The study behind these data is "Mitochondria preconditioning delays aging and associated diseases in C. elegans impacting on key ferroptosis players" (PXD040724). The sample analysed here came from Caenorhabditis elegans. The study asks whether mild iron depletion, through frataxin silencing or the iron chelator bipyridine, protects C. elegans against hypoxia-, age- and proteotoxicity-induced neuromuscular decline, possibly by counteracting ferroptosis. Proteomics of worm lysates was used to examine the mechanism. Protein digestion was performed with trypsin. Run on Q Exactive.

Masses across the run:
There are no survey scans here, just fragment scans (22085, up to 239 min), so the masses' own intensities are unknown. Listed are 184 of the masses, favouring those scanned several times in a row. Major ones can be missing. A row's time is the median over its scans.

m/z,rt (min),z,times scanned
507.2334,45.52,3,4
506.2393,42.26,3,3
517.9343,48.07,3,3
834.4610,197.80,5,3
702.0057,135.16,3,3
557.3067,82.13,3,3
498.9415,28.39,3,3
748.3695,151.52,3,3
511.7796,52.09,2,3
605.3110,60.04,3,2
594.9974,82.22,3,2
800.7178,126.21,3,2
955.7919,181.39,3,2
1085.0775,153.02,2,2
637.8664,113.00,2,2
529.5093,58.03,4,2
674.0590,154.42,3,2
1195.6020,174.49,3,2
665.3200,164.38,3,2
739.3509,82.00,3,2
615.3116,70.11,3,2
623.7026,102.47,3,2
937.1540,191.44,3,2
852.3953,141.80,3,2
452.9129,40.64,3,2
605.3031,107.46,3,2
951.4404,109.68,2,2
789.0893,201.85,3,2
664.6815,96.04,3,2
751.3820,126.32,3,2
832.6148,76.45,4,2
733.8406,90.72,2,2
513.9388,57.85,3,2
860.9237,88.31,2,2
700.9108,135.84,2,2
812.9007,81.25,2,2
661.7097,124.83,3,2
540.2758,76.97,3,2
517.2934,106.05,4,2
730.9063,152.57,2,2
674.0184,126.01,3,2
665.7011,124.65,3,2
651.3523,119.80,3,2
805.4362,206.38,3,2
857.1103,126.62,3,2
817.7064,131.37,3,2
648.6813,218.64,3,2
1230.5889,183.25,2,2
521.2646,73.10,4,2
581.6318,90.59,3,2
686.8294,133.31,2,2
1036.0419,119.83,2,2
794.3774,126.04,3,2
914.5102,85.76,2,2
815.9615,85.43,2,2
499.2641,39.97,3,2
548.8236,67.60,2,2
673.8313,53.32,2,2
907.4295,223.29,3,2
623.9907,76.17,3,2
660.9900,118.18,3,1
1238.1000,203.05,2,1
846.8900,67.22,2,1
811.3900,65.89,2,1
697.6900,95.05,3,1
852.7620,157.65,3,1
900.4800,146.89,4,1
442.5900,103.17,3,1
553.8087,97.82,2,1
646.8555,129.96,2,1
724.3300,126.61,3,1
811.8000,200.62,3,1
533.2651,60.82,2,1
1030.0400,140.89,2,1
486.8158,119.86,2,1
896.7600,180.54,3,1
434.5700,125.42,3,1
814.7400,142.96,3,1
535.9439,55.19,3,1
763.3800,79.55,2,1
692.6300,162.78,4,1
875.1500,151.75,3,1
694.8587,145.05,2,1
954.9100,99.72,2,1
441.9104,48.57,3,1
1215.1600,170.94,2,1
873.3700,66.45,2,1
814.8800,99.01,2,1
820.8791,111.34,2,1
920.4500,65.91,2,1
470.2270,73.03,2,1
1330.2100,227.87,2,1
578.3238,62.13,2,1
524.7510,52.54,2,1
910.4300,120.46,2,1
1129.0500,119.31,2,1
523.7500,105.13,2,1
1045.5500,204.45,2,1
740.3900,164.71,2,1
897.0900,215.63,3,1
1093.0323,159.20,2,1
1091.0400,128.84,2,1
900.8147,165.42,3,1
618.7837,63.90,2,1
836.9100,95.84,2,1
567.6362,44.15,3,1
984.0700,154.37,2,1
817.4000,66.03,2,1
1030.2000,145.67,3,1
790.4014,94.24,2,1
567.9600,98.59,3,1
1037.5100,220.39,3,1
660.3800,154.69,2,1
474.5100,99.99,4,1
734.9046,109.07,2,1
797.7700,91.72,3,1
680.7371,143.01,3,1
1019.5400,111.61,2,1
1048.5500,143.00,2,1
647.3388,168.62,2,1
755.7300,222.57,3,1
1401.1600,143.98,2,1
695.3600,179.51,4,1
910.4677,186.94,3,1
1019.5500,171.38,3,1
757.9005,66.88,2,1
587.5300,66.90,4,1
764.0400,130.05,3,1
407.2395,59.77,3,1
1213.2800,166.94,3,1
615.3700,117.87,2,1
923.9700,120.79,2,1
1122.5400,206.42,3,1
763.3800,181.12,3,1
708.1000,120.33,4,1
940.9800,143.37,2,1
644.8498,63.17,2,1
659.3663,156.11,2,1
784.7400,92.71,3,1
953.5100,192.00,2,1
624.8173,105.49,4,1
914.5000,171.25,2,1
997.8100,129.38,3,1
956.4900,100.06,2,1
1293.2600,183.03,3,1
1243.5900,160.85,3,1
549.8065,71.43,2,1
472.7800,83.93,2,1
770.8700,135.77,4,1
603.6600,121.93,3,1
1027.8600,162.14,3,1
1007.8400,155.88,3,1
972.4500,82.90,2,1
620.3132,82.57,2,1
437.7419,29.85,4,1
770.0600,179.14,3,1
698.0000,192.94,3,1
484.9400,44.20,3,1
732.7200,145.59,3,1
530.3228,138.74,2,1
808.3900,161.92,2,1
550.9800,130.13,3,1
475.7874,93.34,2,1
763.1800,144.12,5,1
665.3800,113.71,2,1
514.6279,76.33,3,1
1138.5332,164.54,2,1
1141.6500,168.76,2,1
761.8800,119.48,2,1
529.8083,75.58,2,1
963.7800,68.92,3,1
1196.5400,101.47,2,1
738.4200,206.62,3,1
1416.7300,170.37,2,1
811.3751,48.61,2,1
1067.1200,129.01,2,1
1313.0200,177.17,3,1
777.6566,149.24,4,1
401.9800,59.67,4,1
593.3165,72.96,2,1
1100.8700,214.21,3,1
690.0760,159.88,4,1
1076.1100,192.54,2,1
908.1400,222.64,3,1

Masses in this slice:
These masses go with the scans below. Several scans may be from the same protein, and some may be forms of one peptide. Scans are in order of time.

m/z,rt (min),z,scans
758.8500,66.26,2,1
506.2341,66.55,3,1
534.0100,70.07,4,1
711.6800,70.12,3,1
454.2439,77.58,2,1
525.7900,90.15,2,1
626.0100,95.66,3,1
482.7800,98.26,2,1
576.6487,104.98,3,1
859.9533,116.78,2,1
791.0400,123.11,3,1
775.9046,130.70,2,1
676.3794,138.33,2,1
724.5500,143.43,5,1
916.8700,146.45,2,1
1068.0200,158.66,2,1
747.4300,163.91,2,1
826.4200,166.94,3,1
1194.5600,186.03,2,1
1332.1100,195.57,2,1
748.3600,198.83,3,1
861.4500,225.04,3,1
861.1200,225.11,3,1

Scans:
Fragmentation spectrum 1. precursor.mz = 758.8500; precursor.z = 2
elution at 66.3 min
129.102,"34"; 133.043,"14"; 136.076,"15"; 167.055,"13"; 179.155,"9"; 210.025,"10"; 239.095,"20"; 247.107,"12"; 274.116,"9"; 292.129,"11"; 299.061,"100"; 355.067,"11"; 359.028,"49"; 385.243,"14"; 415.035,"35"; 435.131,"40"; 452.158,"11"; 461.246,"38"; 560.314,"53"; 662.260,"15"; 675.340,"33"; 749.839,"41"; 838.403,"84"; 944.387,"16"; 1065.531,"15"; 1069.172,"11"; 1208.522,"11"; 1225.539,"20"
Fragment matches: 133.043 = imm. C(cam); 136.076 = imm. Y; 274.116 = b2-H2O+; 292.129 = b2+; 435.131 = b3-NH3+; 452.158 = b3+; 461.246 = y4+; 560.314 = y5+; 662.260 = b5-NH3+; 675.340 = y6+; 749.839 = parent-H2O++; 838.403 = y7+; 1065.531 = y9+
Possible sequences:
1. QYC(+57.02)NIYDVGTQR: 99%
From: Peptidase A1 domain-containing protein (asp-2, Q86NE0)

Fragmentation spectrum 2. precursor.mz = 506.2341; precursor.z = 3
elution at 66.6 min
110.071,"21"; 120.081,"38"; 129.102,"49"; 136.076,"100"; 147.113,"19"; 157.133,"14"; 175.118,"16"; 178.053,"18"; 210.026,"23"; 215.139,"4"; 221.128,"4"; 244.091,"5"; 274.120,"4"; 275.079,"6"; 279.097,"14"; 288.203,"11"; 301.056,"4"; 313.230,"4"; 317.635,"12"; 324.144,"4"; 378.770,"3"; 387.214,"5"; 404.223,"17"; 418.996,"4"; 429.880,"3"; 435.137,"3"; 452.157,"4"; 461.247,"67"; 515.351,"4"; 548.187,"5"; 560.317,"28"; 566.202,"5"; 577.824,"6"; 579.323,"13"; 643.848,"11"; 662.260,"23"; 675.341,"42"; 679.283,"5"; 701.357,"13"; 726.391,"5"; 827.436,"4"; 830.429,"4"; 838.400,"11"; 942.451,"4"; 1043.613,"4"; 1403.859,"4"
Same neutral mass as scan 1, at another charge and at about the same time. Recurring here: scan 1's b3+, y4+, y5+, y6+ and y7+.
Fragment matches: 136.076 = imm. Y; 175.118 = y1+; 274.120 = b2-H2O+; 275.079 = C(+57.02)N internal; 279.097 = YD internal; 404.223 = y3+; 435.137 = b3-NH3+; 452.157 = b3+; 461.247 = y4+; 548.187 = b4-H2O+; 560.317 = y5+; 566.202 = b4+; 662.260 = b5-NH3+; 675.341 = y6+; 679.283 = b5+; 838.400 = y7+
Possible sequences:
1. QYC(+57.02)NIYDVGTQR: 99%
From: Peptidase A1 domain-containing protein (asp-2, Q86NE0)

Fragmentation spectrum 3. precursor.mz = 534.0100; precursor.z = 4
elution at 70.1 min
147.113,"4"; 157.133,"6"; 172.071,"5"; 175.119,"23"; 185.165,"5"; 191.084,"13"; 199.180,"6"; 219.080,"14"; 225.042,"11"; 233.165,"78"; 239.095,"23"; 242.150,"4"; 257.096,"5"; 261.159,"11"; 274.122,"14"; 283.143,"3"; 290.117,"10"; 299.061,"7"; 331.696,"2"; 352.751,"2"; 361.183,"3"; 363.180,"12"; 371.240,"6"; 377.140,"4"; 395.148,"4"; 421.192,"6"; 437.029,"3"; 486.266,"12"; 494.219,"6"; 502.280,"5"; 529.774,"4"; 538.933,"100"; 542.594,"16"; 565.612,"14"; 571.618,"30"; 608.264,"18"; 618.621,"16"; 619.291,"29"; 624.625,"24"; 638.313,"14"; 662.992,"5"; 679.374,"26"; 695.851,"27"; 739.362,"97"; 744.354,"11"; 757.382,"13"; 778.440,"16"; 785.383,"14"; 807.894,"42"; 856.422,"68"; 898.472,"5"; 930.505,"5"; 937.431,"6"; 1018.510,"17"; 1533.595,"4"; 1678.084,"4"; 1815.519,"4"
Fragment matches: 175.119 = y1+; 233.165 = a2+; 261.159 = b2+; 274.122 = IC(+57.02) internal; 361.183 = y6++; 363.180 = y3+; 395.148 = C(+57.02)PH internal; 421.192 = b3+; 494.219 = y4+; 538.933 = y14+++; 608.264 = y5+; 624.625 = y16+++; 695.851 = y12++; 739.362 = y13++; 807.894 = y14++; 856.422 = y15++; 1018.510 = y9+
Possible sequences:
1. FIC(+57.02)PHSSERPVTLNMGMR selected as M+1: 99%
From: palmitoyl-protein hydrolase (ath-1, A0A061ACY0)

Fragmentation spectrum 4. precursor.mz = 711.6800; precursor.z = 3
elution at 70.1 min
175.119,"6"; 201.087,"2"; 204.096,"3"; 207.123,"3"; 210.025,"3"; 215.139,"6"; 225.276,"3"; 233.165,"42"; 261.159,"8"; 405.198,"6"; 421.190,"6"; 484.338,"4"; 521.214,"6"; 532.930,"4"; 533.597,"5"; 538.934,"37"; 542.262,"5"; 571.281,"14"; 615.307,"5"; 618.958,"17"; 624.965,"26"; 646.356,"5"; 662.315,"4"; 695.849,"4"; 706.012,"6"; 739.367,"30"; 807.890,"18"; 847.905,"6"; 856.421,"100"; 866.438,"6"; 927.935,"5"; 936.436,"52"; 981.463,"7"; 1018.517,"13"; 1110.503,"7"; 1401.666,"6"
Fragment matches: 175.119 = y1+; 215.139 = TL internal; 233.165 = a2+; 261.159 = b2+; 421.190 = b3+; 571.281 = y15+++; 695.849 = y12++; 739.367 = y13++; 807.890 = y14++; 847.905 = y15-NH3++; 856.421 = y15++; 936.436 = y16++; 1018.517 = y9+
Possible sequences:
1. FIC(+57.02)PHSSERPVTLNMGMR selected as M+1: 90%
From: palmitoyl-protein hydrolase (ath-1, A0A061ACY0)

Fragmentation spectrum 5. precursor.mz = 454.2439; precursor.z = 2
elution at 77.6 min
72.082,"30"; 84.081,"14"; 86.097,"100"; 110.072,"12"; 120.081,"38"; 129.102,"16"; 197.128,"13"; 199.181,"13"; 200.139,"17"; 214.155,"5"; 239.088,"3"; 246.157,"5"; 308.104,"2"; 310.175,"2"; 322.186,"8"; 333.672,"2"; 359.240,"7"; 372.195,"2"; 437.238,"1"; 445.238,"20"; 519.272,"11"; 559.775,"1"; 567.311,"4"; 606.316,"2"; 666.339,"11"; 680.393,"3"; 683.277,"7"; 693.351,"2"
Fragment matches: 86.097 = imm. L/I; 120.081 = imm. F; 214.155 = a2+; 246.157 = y2+; 308.104 = FC(+57.02) internal; 333.672 = y5++; 359.240 = y3+; 372.195 = b3-NH3+; 445.238 = parent-H2O++; 519.272 = y4+; 666.339 = y5+
Possible sequences:
1. QLFC(+57.02)LAR: 99%
From: Multidrug resistance-associated protein 5 (mrp-5, G5EE72)

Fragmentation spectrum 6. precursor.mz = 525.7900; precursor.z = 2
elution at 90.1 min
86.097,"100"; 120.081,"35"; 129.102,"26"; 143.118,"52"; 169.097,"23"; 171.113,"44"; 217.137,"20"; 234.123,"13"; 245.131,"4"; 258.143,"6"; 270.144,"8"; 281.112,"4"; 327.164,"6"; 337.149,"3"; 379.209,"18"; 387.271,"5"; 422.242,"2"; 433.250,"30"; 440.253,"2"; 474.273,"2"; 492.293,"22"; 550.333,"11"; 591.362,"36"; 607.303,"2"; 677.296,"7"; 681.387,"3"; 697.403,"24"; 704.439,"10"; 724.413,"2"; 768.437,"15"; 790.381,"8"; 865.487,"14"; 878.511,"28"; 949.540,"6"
Fragment matches: 86.097 = imm. L/I; 120.081 = imm. F; 169.097 = PA internal; 337.149 = b4-NH3+; 387.271 = y3+; 433.250 = y7++; 550.333 = y4+; 697.403 = y5+; 768.437 = y6+; 865.487 = y7+
Possible sequences:
1. ANPAFYVLR: 99%
From: Pre-mRNA-splicing factor 8 homolog (prp-8, P34369)

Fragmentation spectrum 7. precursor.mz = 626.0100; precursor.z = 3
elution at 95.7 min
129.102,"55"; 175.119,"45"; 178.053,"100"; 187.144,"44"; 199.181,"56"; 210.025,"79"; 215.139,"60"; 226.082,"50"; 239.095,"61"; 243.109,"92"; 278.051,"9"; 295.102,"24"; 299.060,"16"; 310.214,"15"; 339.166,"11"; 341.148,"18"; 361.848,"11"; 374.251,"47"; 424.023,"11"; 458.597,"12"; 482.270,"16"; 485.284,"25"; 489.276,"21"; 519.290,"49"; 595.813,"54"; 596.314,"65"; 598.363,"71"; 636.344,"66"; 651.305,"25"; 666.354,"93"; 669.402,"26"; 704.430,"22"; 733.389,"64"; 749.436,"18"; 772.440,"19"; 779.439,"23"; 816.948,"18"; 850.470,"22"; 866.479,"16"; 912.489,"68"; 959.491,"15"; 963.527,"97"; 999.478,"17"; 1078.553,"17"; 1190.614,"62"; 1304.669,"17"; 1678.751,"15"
Fragment matches: 175.119 = y1+; 341.148 = QDP internal; 482.270 = y9++; 485.284 = b5+; 519.290 = y5+; 598.363 = b6+; 666.354 = y6+; 669.402 = b7+; 779.439 = y7+; 866.479 = y8+; 912.489 = b9+; 963.527 = y9+; 1078.553 = y10+
Possible sequences:
1. RGISAIAQDPSLFSGTVR selected as M+1: 99%
From: Multidrug resistance-associated protein 5 (mrp-5, G5EE72)

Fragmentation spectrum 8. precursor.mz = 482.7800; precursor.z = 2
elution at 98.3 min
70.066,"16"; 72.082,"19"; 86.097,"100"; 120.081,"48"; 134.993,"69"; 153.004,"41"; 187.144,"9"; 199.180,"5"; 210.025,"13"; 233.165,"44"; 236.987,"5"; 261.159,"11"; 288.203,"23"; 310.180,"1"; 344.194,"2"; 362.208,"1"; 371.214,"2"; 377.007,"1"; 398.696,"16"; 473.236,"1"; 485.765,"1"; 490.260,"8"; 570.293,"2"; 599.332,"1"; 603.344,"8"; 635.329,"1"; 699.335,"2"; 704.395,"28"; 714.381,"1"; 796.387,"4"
Fragment matches: 86.097 = imm. L/I; 120.081 = imm. F; 233.165 = a2+; 261.159 = b2+; 288.203 = y2+; 344.194 = b3-H2O+; 362.208 = b3+; 473.236 = y4-NH3+; 490.260 = y4+; 603.344 = y5+; 704.395 = y6+
Possible sequences:
1. FITISDLR: 90%
From: Pre-mRNA-splicing factor 8 homolog (prp-8, P34369)

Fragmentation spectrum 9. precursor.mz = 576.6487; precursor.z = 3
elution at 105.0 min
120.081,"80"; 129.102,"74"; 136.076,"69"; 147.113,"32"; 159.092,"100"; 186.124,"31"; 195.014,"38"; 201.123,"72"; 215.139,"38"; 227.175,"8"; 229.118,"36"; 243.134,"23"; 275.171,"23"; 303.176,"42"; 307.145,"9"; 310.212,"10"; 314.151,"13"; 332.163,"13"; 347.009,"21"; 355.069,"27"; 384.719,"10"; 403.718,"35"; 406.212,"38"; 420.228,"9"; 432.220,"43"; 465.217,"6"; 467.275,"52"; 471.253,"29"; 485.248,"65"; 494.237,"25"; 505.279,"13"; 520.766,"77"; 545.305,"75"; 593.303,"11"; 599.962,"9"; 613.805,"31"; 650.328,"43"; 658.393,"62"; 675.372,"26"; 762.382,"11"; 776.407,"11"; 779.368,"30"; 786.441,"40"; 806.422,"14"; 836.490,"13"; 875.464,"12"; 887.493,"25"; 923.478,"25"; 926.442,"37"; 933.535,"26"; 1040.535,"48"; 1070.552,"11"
Fragment matches: 186.124 = b2+; 303.176 = y2+; 384.719 = y6-H2O++; 432.220 = y3+; 471.253 = y8-NH3++; 545.305 = y4+; 658.393 = y5+; 786.441 = y6+; 887.493 = y7+; 1070.552 = b10+
Possible sequences:
1. GKELINDATQLLEQR: 99%
From: Probable ribosome biogenesis protein RLP24 (rsl-24D1, Q17606)
Probable second peptide in the scan: HLRGDINYAWPTAEVAVMGAK (4+, m/z 575.55): 147.113 = y1+; 275.171 = y3+; 406.212 = y4+; 505.279 = y5+; 806.422 = b7+; 875.464 = y9+

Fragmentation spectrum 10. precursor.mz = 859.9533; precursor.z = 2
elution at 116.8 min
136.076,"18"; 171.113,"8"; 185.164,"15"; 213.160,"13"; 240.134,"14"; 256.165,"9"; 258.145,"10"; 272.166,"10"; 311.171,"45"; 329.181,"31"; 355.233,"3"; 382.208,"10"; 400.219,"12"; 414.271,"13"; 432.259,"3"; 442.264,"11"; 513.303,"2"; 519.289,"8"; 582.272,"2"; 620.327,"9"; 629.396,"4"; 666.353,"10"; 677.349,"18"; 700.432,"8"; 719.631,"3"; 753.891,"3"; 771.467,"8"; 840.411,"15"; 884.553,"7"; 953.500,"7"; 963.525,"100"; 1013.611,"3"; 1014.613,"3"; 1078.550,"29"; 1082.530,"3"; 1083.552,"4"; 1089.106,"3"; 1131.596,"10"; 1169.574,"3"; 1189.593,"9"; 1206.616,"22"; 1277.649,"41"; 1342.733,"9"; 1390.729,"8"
Fragment matches: 171.113 = b2+; 240.134 = b3-H2O+; 256.165 = AIA internal; 258.145 = b3+; 311.171 = b4-H2O+; 329.181 = b4+; 414.271 = a5+; 432.259 = y4+; 442.264 = b5+; 513.303 = b6+; 519.289 = y5+; 666.353 = y6+; 963.525 = y9+; 1078.550 = y10+; 1189.593 = y11-NH3+; 1206.616 = y11+; 1277.649 = y12+; 1390.729 = y13+
Possible sequences:
1. GISAIAQDPSLFSGTVR: 99%
From: Multidrug resistance-associated protein 5 (mrp-5, G5EE72)

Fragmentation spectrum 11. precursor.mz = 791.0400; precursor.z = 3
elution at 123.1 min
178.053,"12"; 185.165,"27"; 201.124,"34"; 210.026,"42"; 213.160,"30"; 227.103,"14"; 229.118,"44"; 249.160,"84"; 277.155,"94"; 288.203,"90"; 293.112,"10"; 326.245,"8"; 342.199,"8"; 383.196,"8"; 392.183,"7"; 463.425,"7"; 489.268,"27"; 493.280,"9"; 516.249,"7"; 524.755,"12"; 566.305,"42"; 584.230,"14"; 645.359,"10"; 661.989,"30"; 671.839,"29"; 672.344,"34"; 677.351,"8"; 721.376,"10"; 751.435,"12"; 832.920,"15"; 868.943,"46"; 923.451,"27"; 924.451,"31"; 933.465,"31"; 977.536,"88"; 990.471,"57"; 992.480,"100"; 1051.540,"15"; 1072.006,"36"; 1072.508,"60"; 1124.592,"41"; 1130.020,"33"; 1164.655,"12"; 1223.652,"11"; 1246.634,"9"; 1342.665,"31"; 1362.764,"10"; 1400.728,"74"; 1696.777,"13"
Fragment matches: 201.124 = a2+; 229.118 = b2+; 392.183 = b3+; 566.305 = y5+; 832.920 = y14++; 923.451 = y8+; 924.451 = y16-NH3++; 990.471 = y17++; 1051.540 = y9+; 1072.006 = y18++; 1072.508 = y18++ M+1; 1164.655 = y10+
Possible sequences:
1. LDYDEAANEWLKEVEPNAHK: 90%
From: STI1 domain-containing protein (hip-1, G5EE04)

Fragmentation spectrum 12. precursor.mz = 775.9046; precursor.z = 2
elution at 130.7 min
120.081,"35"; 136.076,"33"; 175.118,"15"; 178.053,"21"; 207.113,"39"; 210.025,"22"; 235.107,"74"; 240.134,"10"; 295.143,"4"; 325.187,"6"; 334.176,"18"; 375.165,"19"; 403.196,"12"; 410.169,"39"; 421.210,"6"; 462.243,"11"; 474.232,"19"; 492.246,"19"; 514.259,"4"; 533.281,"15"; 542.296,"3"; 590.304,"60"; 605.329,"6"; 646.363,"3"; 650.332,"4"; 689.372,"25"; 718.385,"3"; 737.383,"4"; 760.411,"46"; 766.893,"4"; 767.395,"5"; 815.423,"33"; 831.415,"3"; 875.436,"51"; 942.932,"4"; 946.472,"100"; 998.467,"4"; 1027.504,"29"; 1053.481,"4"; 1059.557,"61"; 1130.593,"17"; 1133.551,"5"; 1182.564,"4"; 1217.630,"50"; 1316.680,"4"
Fragment matches: 136.076 = imm. Y; 175.118 = y1+; 207.113 = a2+; 235.107 = b2+; 334.176 = b3+; 403.196 = b4-H2O+; 421.210 = b4+; 462.243 = y3+; 474.232 = b5-H2O+; 492.246 = b5+; 533.281 = y4+; 590.304 = y5+; 605.329 = b6+; 650.332 = y13-NH3++; 689.372 = y6+; 760.411 = y7+; 766.893 = parent-H2O++; 767.395 = parent-H2O++ M+1; 875.436 = y8+; 946.472 = y9+; 1059.557 = y10+; 1130.593 = y11+; 1217.630 = y12+
Possible sequences:
1. AYVSAIADAVGATWR: 99%
From: Peptidase A1 domain-containing protein (asp-2, Q86NE0)

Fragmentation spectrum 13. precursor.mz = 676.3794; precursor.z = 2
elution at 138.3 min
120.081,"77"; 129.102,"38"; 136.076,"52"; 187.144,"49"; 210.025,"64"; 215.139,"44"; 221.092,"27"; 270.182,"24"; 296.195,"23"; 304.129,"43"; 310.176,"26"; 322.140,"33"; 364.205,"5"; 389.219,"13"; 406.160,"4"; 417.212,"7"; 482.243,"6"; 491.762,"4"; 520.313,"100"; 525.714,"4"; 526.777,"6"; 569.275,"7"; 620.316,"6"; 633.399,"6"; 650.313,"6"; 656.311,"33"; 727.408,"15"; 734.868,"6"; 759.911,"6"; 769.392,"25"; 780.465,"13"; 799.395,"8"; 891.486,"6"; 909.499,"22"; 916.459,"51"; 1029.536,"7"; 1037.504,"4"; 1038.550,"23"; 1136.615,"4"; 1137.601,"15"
Fragment matches: 120.081 = imm. F; 129.102 = y1-H2O+; 136.076 = imm. Y; 187.144 = a2+; 215.139 = b2+; 296.195 = b3-H2O+; 310.176 = y2+; 406.160 = EEF internal; 520.313 = y4+; 633.399 = y5+; 780.465 = y6+; 909.499 = y7+; 1038.550 = y8+
Possible sequences:
1. ITVEEFIPIYK: 99%
From: EF-hand domain-containing protein (mlc-7, Q69Z12)

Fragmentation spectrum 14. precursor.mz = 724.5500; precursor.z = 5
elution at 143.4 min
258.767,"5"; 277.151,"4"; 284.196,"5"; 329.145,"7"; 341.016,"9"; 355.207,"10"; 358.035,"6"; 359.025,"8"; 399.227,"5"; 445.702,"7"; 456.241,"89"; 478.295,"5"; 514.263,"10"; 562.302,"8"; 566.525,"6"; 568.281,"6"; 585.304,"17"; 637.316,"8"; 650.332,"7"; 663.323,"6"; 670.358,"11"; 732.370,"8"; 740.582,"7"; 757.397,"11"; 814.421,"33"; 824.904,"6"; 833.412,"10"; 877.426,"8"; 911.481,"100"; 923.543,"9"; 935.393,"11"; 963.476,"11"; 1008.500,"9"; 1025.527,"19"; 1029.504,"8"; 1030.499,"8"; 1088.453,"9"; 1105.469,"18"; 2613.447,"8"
Fragment matches: 329.145 = AQE internal; 355.207 = y3+; 456.241 = y9++; 514.263 = b5+; 568.281 = b6-NH3+; 585.304 = b6+; 670.358 = y6+; 732.370 = b7+; 757.397 = y7+; 814.421 = y8+; 911.481 = y9+; 1008.500 = y10-NH3+; 1025.527 = y10+; 1088.453 = b11-NH3+
Possible sequences:
1. GKAQEAFSNGDFDTALTHFTAAIEANPGSAMLHAK: 90%
From: STI1 domain-containing protein (hip-1, G5EE04)

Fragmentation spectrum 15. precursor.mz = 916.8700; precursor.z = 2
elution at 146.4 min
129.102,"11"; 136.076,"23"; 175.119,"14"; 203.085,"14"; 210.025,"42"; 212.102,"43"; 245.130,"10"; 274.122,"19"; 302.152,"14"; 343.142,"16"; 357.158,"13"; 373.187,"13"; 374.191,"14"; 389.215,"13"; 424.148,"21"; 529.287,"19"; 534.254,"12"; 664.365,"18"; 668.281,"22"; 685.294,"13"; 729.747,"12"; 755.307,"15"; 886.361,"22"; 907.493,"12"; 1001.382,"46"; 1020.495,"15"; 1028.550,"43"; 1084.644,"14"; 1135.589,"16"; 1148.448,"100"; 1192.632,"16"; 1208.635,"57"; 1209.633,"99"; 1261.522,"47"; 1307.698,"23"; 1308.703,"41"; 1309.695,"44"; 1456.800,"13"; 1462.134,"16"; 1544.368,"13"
Fragment matches: 175.119 = y1+; 343.142 = PNM internal; 424.148 = b4-NH3+; 668.281 = y5+; 685.294 = b6+; 755.307 = y6+; 886.361 = y7+; 1001.382 = y8+; 1148.448 = y9+; 1261.522 = y10+
Possible sequences:
1. DNPNMLFDMSGFEC(+57.02)R: 99%
From: Pre-mRNA-splicing factor 8 homolog (prp-8, P34369)

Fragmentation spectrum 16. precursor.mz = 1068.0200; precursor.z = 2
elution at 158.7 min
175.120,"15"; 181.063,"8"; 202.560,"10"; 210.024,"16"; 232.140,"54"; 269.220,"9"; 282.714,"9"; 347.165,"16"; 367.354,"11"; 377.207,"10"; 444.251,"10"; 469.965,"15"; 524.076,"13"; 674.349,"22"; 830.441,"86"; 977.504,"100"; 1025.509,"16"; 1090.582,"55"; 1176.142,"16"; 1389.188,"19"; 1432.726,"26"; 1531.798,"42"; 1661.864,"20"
Fragment matches: 175.120 = y1+; 232.140 = y2+; 347.165 = y3+; 674.349 = y6+; 830.441 = y8+; 977.504 = y9+; 1090.582 = y10+; 1432.726 = y13+; 1531.798 = y14+
Possible sequences:
1. MTNQEVDNLLFGVEVVDGR: 99%
From: EF-hand domain-containing protein (mlc-7, Q69Z12)

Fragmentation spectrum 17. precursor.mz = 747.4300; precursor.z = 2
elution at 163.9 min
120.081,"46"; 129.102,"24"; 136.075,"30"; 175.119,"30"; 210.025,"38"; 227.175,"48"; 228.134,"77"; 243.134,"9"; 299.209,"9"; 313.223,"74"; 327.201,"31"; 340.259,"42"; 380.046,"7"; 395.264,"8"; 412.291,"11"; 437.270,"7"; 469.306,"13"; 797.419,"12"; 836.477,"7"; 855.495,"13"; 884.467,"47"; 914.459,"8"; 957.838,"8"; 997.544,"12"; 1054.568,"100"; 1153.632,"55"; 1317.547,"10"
Fragment matches: 120.081 = imm. F; 175.119 = y1+; 228.134 = b3+; 327.201 = GGIV internal; 884.467 = y7+; 997.544 = y8+; 1054.568 = y9+; 1153.632 = y10+
Possible sequences:
1. LGGIVGLSSFFLQR: 99%
From: palmitoyl-protein hydrolase (ath-1, A0A061ACY0)

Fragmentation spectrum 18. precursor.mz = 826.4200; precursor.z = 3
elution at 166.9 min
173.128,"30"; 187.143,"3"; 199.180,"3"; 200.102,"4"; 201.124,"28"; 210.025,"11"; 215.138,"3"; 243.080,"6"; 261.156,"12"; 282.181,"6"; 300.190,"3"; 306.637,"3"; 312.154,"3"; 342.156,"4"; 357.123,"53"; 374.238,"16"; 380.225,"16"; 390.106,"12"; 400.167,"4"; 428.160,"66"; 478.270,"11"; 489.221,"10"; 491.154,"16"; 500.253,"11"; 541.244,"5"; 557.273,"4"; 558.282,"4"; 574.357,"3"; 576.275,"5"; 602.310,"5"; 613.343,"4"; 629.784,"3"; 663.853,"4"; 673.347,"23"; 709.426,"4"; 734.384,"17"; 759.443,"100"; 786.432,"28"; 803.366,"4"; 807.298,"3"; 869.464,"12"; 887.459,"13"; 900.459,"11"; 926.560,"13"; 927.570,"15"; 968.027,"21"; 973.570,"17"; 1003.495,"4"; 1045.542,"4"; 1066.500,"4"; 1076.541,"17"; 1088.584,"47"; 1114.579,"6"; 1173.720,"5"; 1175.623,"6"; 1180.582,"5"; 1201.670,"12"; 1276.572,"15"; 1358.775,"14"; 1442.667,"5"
Fragment matches: 282.181 = IPA internal; 342.156 = b3+; 380.225 = y7++; 390.106 = C(+57.02)ND internal; 478.270 = y4+; 489.221 = b4+; 491.154 = TC(+57.02)ND internal; 500.253 = PAISM internal; 602.310 = b5+; 629.784 = b11-H2O++; 673.347 = b6+; 759.443 = y7+; 786.432 = b7+; 803.366 = b14++; 869.464 = b8-H2O+; 973.570 = y9+; 1088.584 = y10+; 1201.670 = y11+; 1276.572 = b11+
Possible sequences:
1. GFHFLALTC(+57.02)NDIDTIPAISMIK: 99%
From: ELRR (Extracellular Leucine-Rich Repeat) ONly (lron-10, Q9XX25)

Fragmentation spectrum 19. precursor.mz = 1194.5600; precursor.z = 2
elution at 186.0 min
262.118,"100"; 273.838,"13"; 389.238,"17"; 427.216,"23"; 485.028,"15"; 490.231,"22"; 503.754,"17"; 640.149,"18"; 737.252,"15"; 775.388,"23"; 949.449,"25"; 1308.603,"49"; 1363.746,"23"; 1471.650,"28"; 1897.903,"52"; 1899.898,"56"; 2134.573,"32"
Fragment matches: 262.118 = b2+; 389.238 = y3+; 427.216 = PSLE internal; 490.231 = b4+; 775.388 = y6+; 949.449 = y16++; 1308.603 = y11+; 1471.650 = y12+; 1897.903 = y16+
Possible sequences:
1. FNLDPSLEYSDSMIWEALEK selected as M+1: 90%
From: Multidrug resistance-associated protein 5 (mrp-5, G5EE72)

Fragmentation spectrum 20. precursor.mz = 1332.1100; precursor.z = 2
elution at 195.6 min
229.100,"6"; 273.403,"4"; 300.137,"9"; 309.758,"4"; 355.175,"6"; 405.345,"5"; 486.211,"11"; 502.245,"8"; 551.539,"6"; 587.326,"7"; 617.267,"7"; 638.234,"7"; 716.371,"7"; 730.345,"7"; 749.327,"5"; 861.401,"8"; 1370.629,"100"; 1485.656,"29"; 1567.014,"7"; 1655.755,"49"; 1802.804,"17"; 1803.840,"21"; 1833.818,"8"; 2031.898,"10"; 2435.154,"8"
Fragment matches: 229.100 = b2+; 300.137 = b3+; 355.175 = PAW internal; 486.211 = b4+; 502.245 = PAWF internal; 587.326 = y5+; 617.267 = PAWFD internal; 716.371 = y6+; 861.401 = b7+; 1370.629 = y12+; 1485.656 = y13+; 1655.755 = y15+; 1802.804 = y16+; 2435.154 = y21+
Possible sequences:
1. MPAWFDLFGLDPNAQEDEQGINR: 90%
From: palmitoyl-protein hydrolase (ath-1, A0A061ACY0)

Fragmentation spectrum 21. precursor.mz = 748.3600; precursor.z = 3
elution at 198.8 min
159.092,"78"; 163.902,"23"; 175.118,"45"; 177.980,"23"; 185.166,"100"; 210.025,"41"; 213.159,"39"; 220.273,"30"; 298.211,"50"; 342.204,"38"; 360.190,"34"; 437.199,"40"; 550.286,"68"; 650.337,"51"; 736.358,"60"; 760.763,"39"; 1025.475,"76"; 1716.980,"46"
Fragment matches: 159.092 = imm. W; 175.118 = y1+; 185.166 = a2+; 213.159 = b2+; 342.204 = b3+; 360.190 = PVY internal; 437.199 = y3+; 550.286 = y4+; 736.358 = y5+; 1025.475 = y8+
Possible sequences:
1. VIEPVYMAQWGTMWIMMR selected as M+1: 85%
2. VIEPVYMAQ(+0.98)WGTMWIMMR: 5%
A deamidated peptide is hard to tell from a heavier isotope of the unmodified one.
From: Pre-mRNA-splicing factor 8 homolog (prp-8, P34369)

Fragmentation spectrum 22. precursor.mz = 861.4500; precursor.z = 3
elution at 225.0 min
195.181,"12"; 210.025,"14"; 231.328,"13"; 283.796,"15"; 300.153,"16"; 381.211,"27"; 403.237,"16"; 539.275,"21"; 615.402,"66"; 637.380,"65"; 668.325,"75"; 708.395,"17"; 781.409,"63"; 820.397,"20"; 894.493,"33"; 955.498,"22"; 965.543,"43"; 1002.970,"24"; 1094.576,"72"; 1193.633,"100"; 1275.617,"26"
Fragment matches: 300.153 = VEA internal; 381.211 = y3+; 539.275 = y5+; 668.325 = y6+; 781.409 = y7+; 894.493 = y8+; 965.543 = y9+; 1094.576 = y10+; 1193.633 = y11+; 1275.617 = b13+
Possible sequences:
1. DKGVLNC(+57.02)AAFAAGIVEAILESASFK selected as M+1: 90%
From: Trafficking protein particle complex subunit 5 (trpp-5, Q9NA81)

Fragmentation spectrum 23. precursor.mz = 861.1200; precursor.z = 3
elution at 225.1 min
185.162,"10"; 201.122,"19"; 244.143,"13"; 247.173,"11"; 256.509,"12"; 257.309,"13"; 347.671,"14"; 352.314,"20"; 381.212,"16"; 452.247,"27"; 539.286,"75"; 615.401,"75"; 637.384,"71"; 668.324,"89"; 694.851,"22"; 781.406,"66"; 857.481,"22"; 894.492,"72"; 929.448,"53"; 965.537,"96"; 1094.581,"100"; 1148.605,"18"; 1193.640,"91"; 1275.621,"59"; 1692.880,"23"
Fragment matches: 381.212 = y3+; 452.247 = y4+; 539.286 = y5+; 668.324 = y6+; 694.851 = b14++; 781.406 = y7+; 894.492 = y8+; 929.448 = b9+; 965.537 = y9+; 1094.581 = y10+; 1193.640 = y11+; 1275.621 = b13+
Possible sequences:
1. DKGVLNC(+57.02)AAFAAGIVEAILESASFK: 90%
From: Trafficking protein particle complex subunit 5 (trpp-5, Q9NA81)

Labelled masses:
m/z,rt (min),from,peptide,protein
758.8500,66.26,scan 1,QYC(+57.02)NIYDVGTQR,asp-2
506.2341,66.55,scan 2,QYC(+57.02)NIYDVGTQR,asp-2
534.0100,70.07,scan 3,FIC(+57.02)PHSSERPVTLNMGMR selected as M+1,ath-1
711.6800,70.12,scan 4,FIC(+57.02)PHSSERPVTLNMGMR selected as M+1,ath-1
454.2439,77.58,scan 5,QLFC(+57.02)LAR,mrp-5
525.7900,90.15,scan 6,ANPAFYVLR,prp-8
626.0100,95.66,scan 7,RGISAIAQDPSLFSGTVR selected as M+1,mrp-5
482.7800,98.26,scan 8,FITISDLR,prp-8
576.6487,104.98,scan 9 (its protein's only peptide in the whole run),GKELINDATQLLEQR,rsl-24D1 (rests on one peptide)
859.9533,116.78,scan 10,GISAIAQDPSLFSGTVR,mrp-5
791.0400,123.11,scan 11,LDYDEAANEWLKEVEPNAHK,hip-1
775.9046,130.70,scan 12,AYVSAIADAVGATWR,asp-2
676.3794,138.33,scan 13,ITVEEFIPIYK,mlc-7
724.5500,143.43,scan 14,GKAQEAFSNGDFDTALTHFTAAIEANPGSAMLHAK,hip-1
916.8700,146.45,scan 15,DNPNMLFDMSGFEC(+57.02)R,prp-8
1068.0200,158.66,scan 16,MTNQEVDNLLFGVEVVDGR,mlc-7
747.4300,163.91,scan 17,LGGIVGLSSFFLQR,ath-1
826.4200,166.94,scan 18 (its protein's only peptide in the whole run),GFHFLALTC(+57.02)NDIDTIPAISMIK,lron-10 (rests on one peptide)
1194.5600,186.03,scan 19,FNLDPSLEYSDSMIWEALEK selected as M+1,mrp-5
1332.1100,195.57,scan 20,MPAWFDLFGLDPNAQEDEQGINR,ath-1
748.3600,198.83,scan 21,VIEPVYMAQWGTMWIMMR selected as M+1,prp-8
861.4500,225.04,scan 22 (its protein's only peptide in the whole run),DKGVLNC(+57.02)AAFAAGIVEAILESASFK selected as M+1,trpp-5 (rests on one peptide)
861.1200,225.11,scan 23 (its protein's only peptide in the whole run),DKGVLNC(+57.02)AAFAAGIVEAILESASFK,trpp-5 (rests on one peptide)

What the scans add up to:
- Scans 1, 2 and 12: 2 peptides of Peptidase A1 domain-containing protein (asp-2, Q86NE0). These scans cover residues 325-339 and 408-419 of its 429 residues.
- Scans 3, 4, 17 and 20: 3 peptides of palmitoyl-protein hydrolase (ath-1, A0A061ACY0). These scans cover residues 131-171 and 216-229 of its 304 residues.
- Scans 5, 7, 10 and 19: 4 peptides of Multidrug resistance-associated protein 5 (mrp-5, G5EE72). These scans cover residues 1192-1229 and 1260-1266 of its 1427 residues.
- Scans 6, 8, 15 and 21: 4 peptides of Pre-mRNA-splicing factor 8 homolog (prp-8, P34369). These scans cover residues 125-142, 1173-1187, 1729-1737 and 2107-2114 of its 2329 residues.
- Scans 11 and 14: 2 peptides of STI1 domain-containing protein (hip-1, G5EE04). These scans cover residues 120-154 and 212-231 of its 422 residues.
- Scans 13 and 16: 2 peptides of EF-hand domain-containing protein (mlc-7, Q69Z12). These scans cover residues 59-69 and 115-133 of its 153 residues.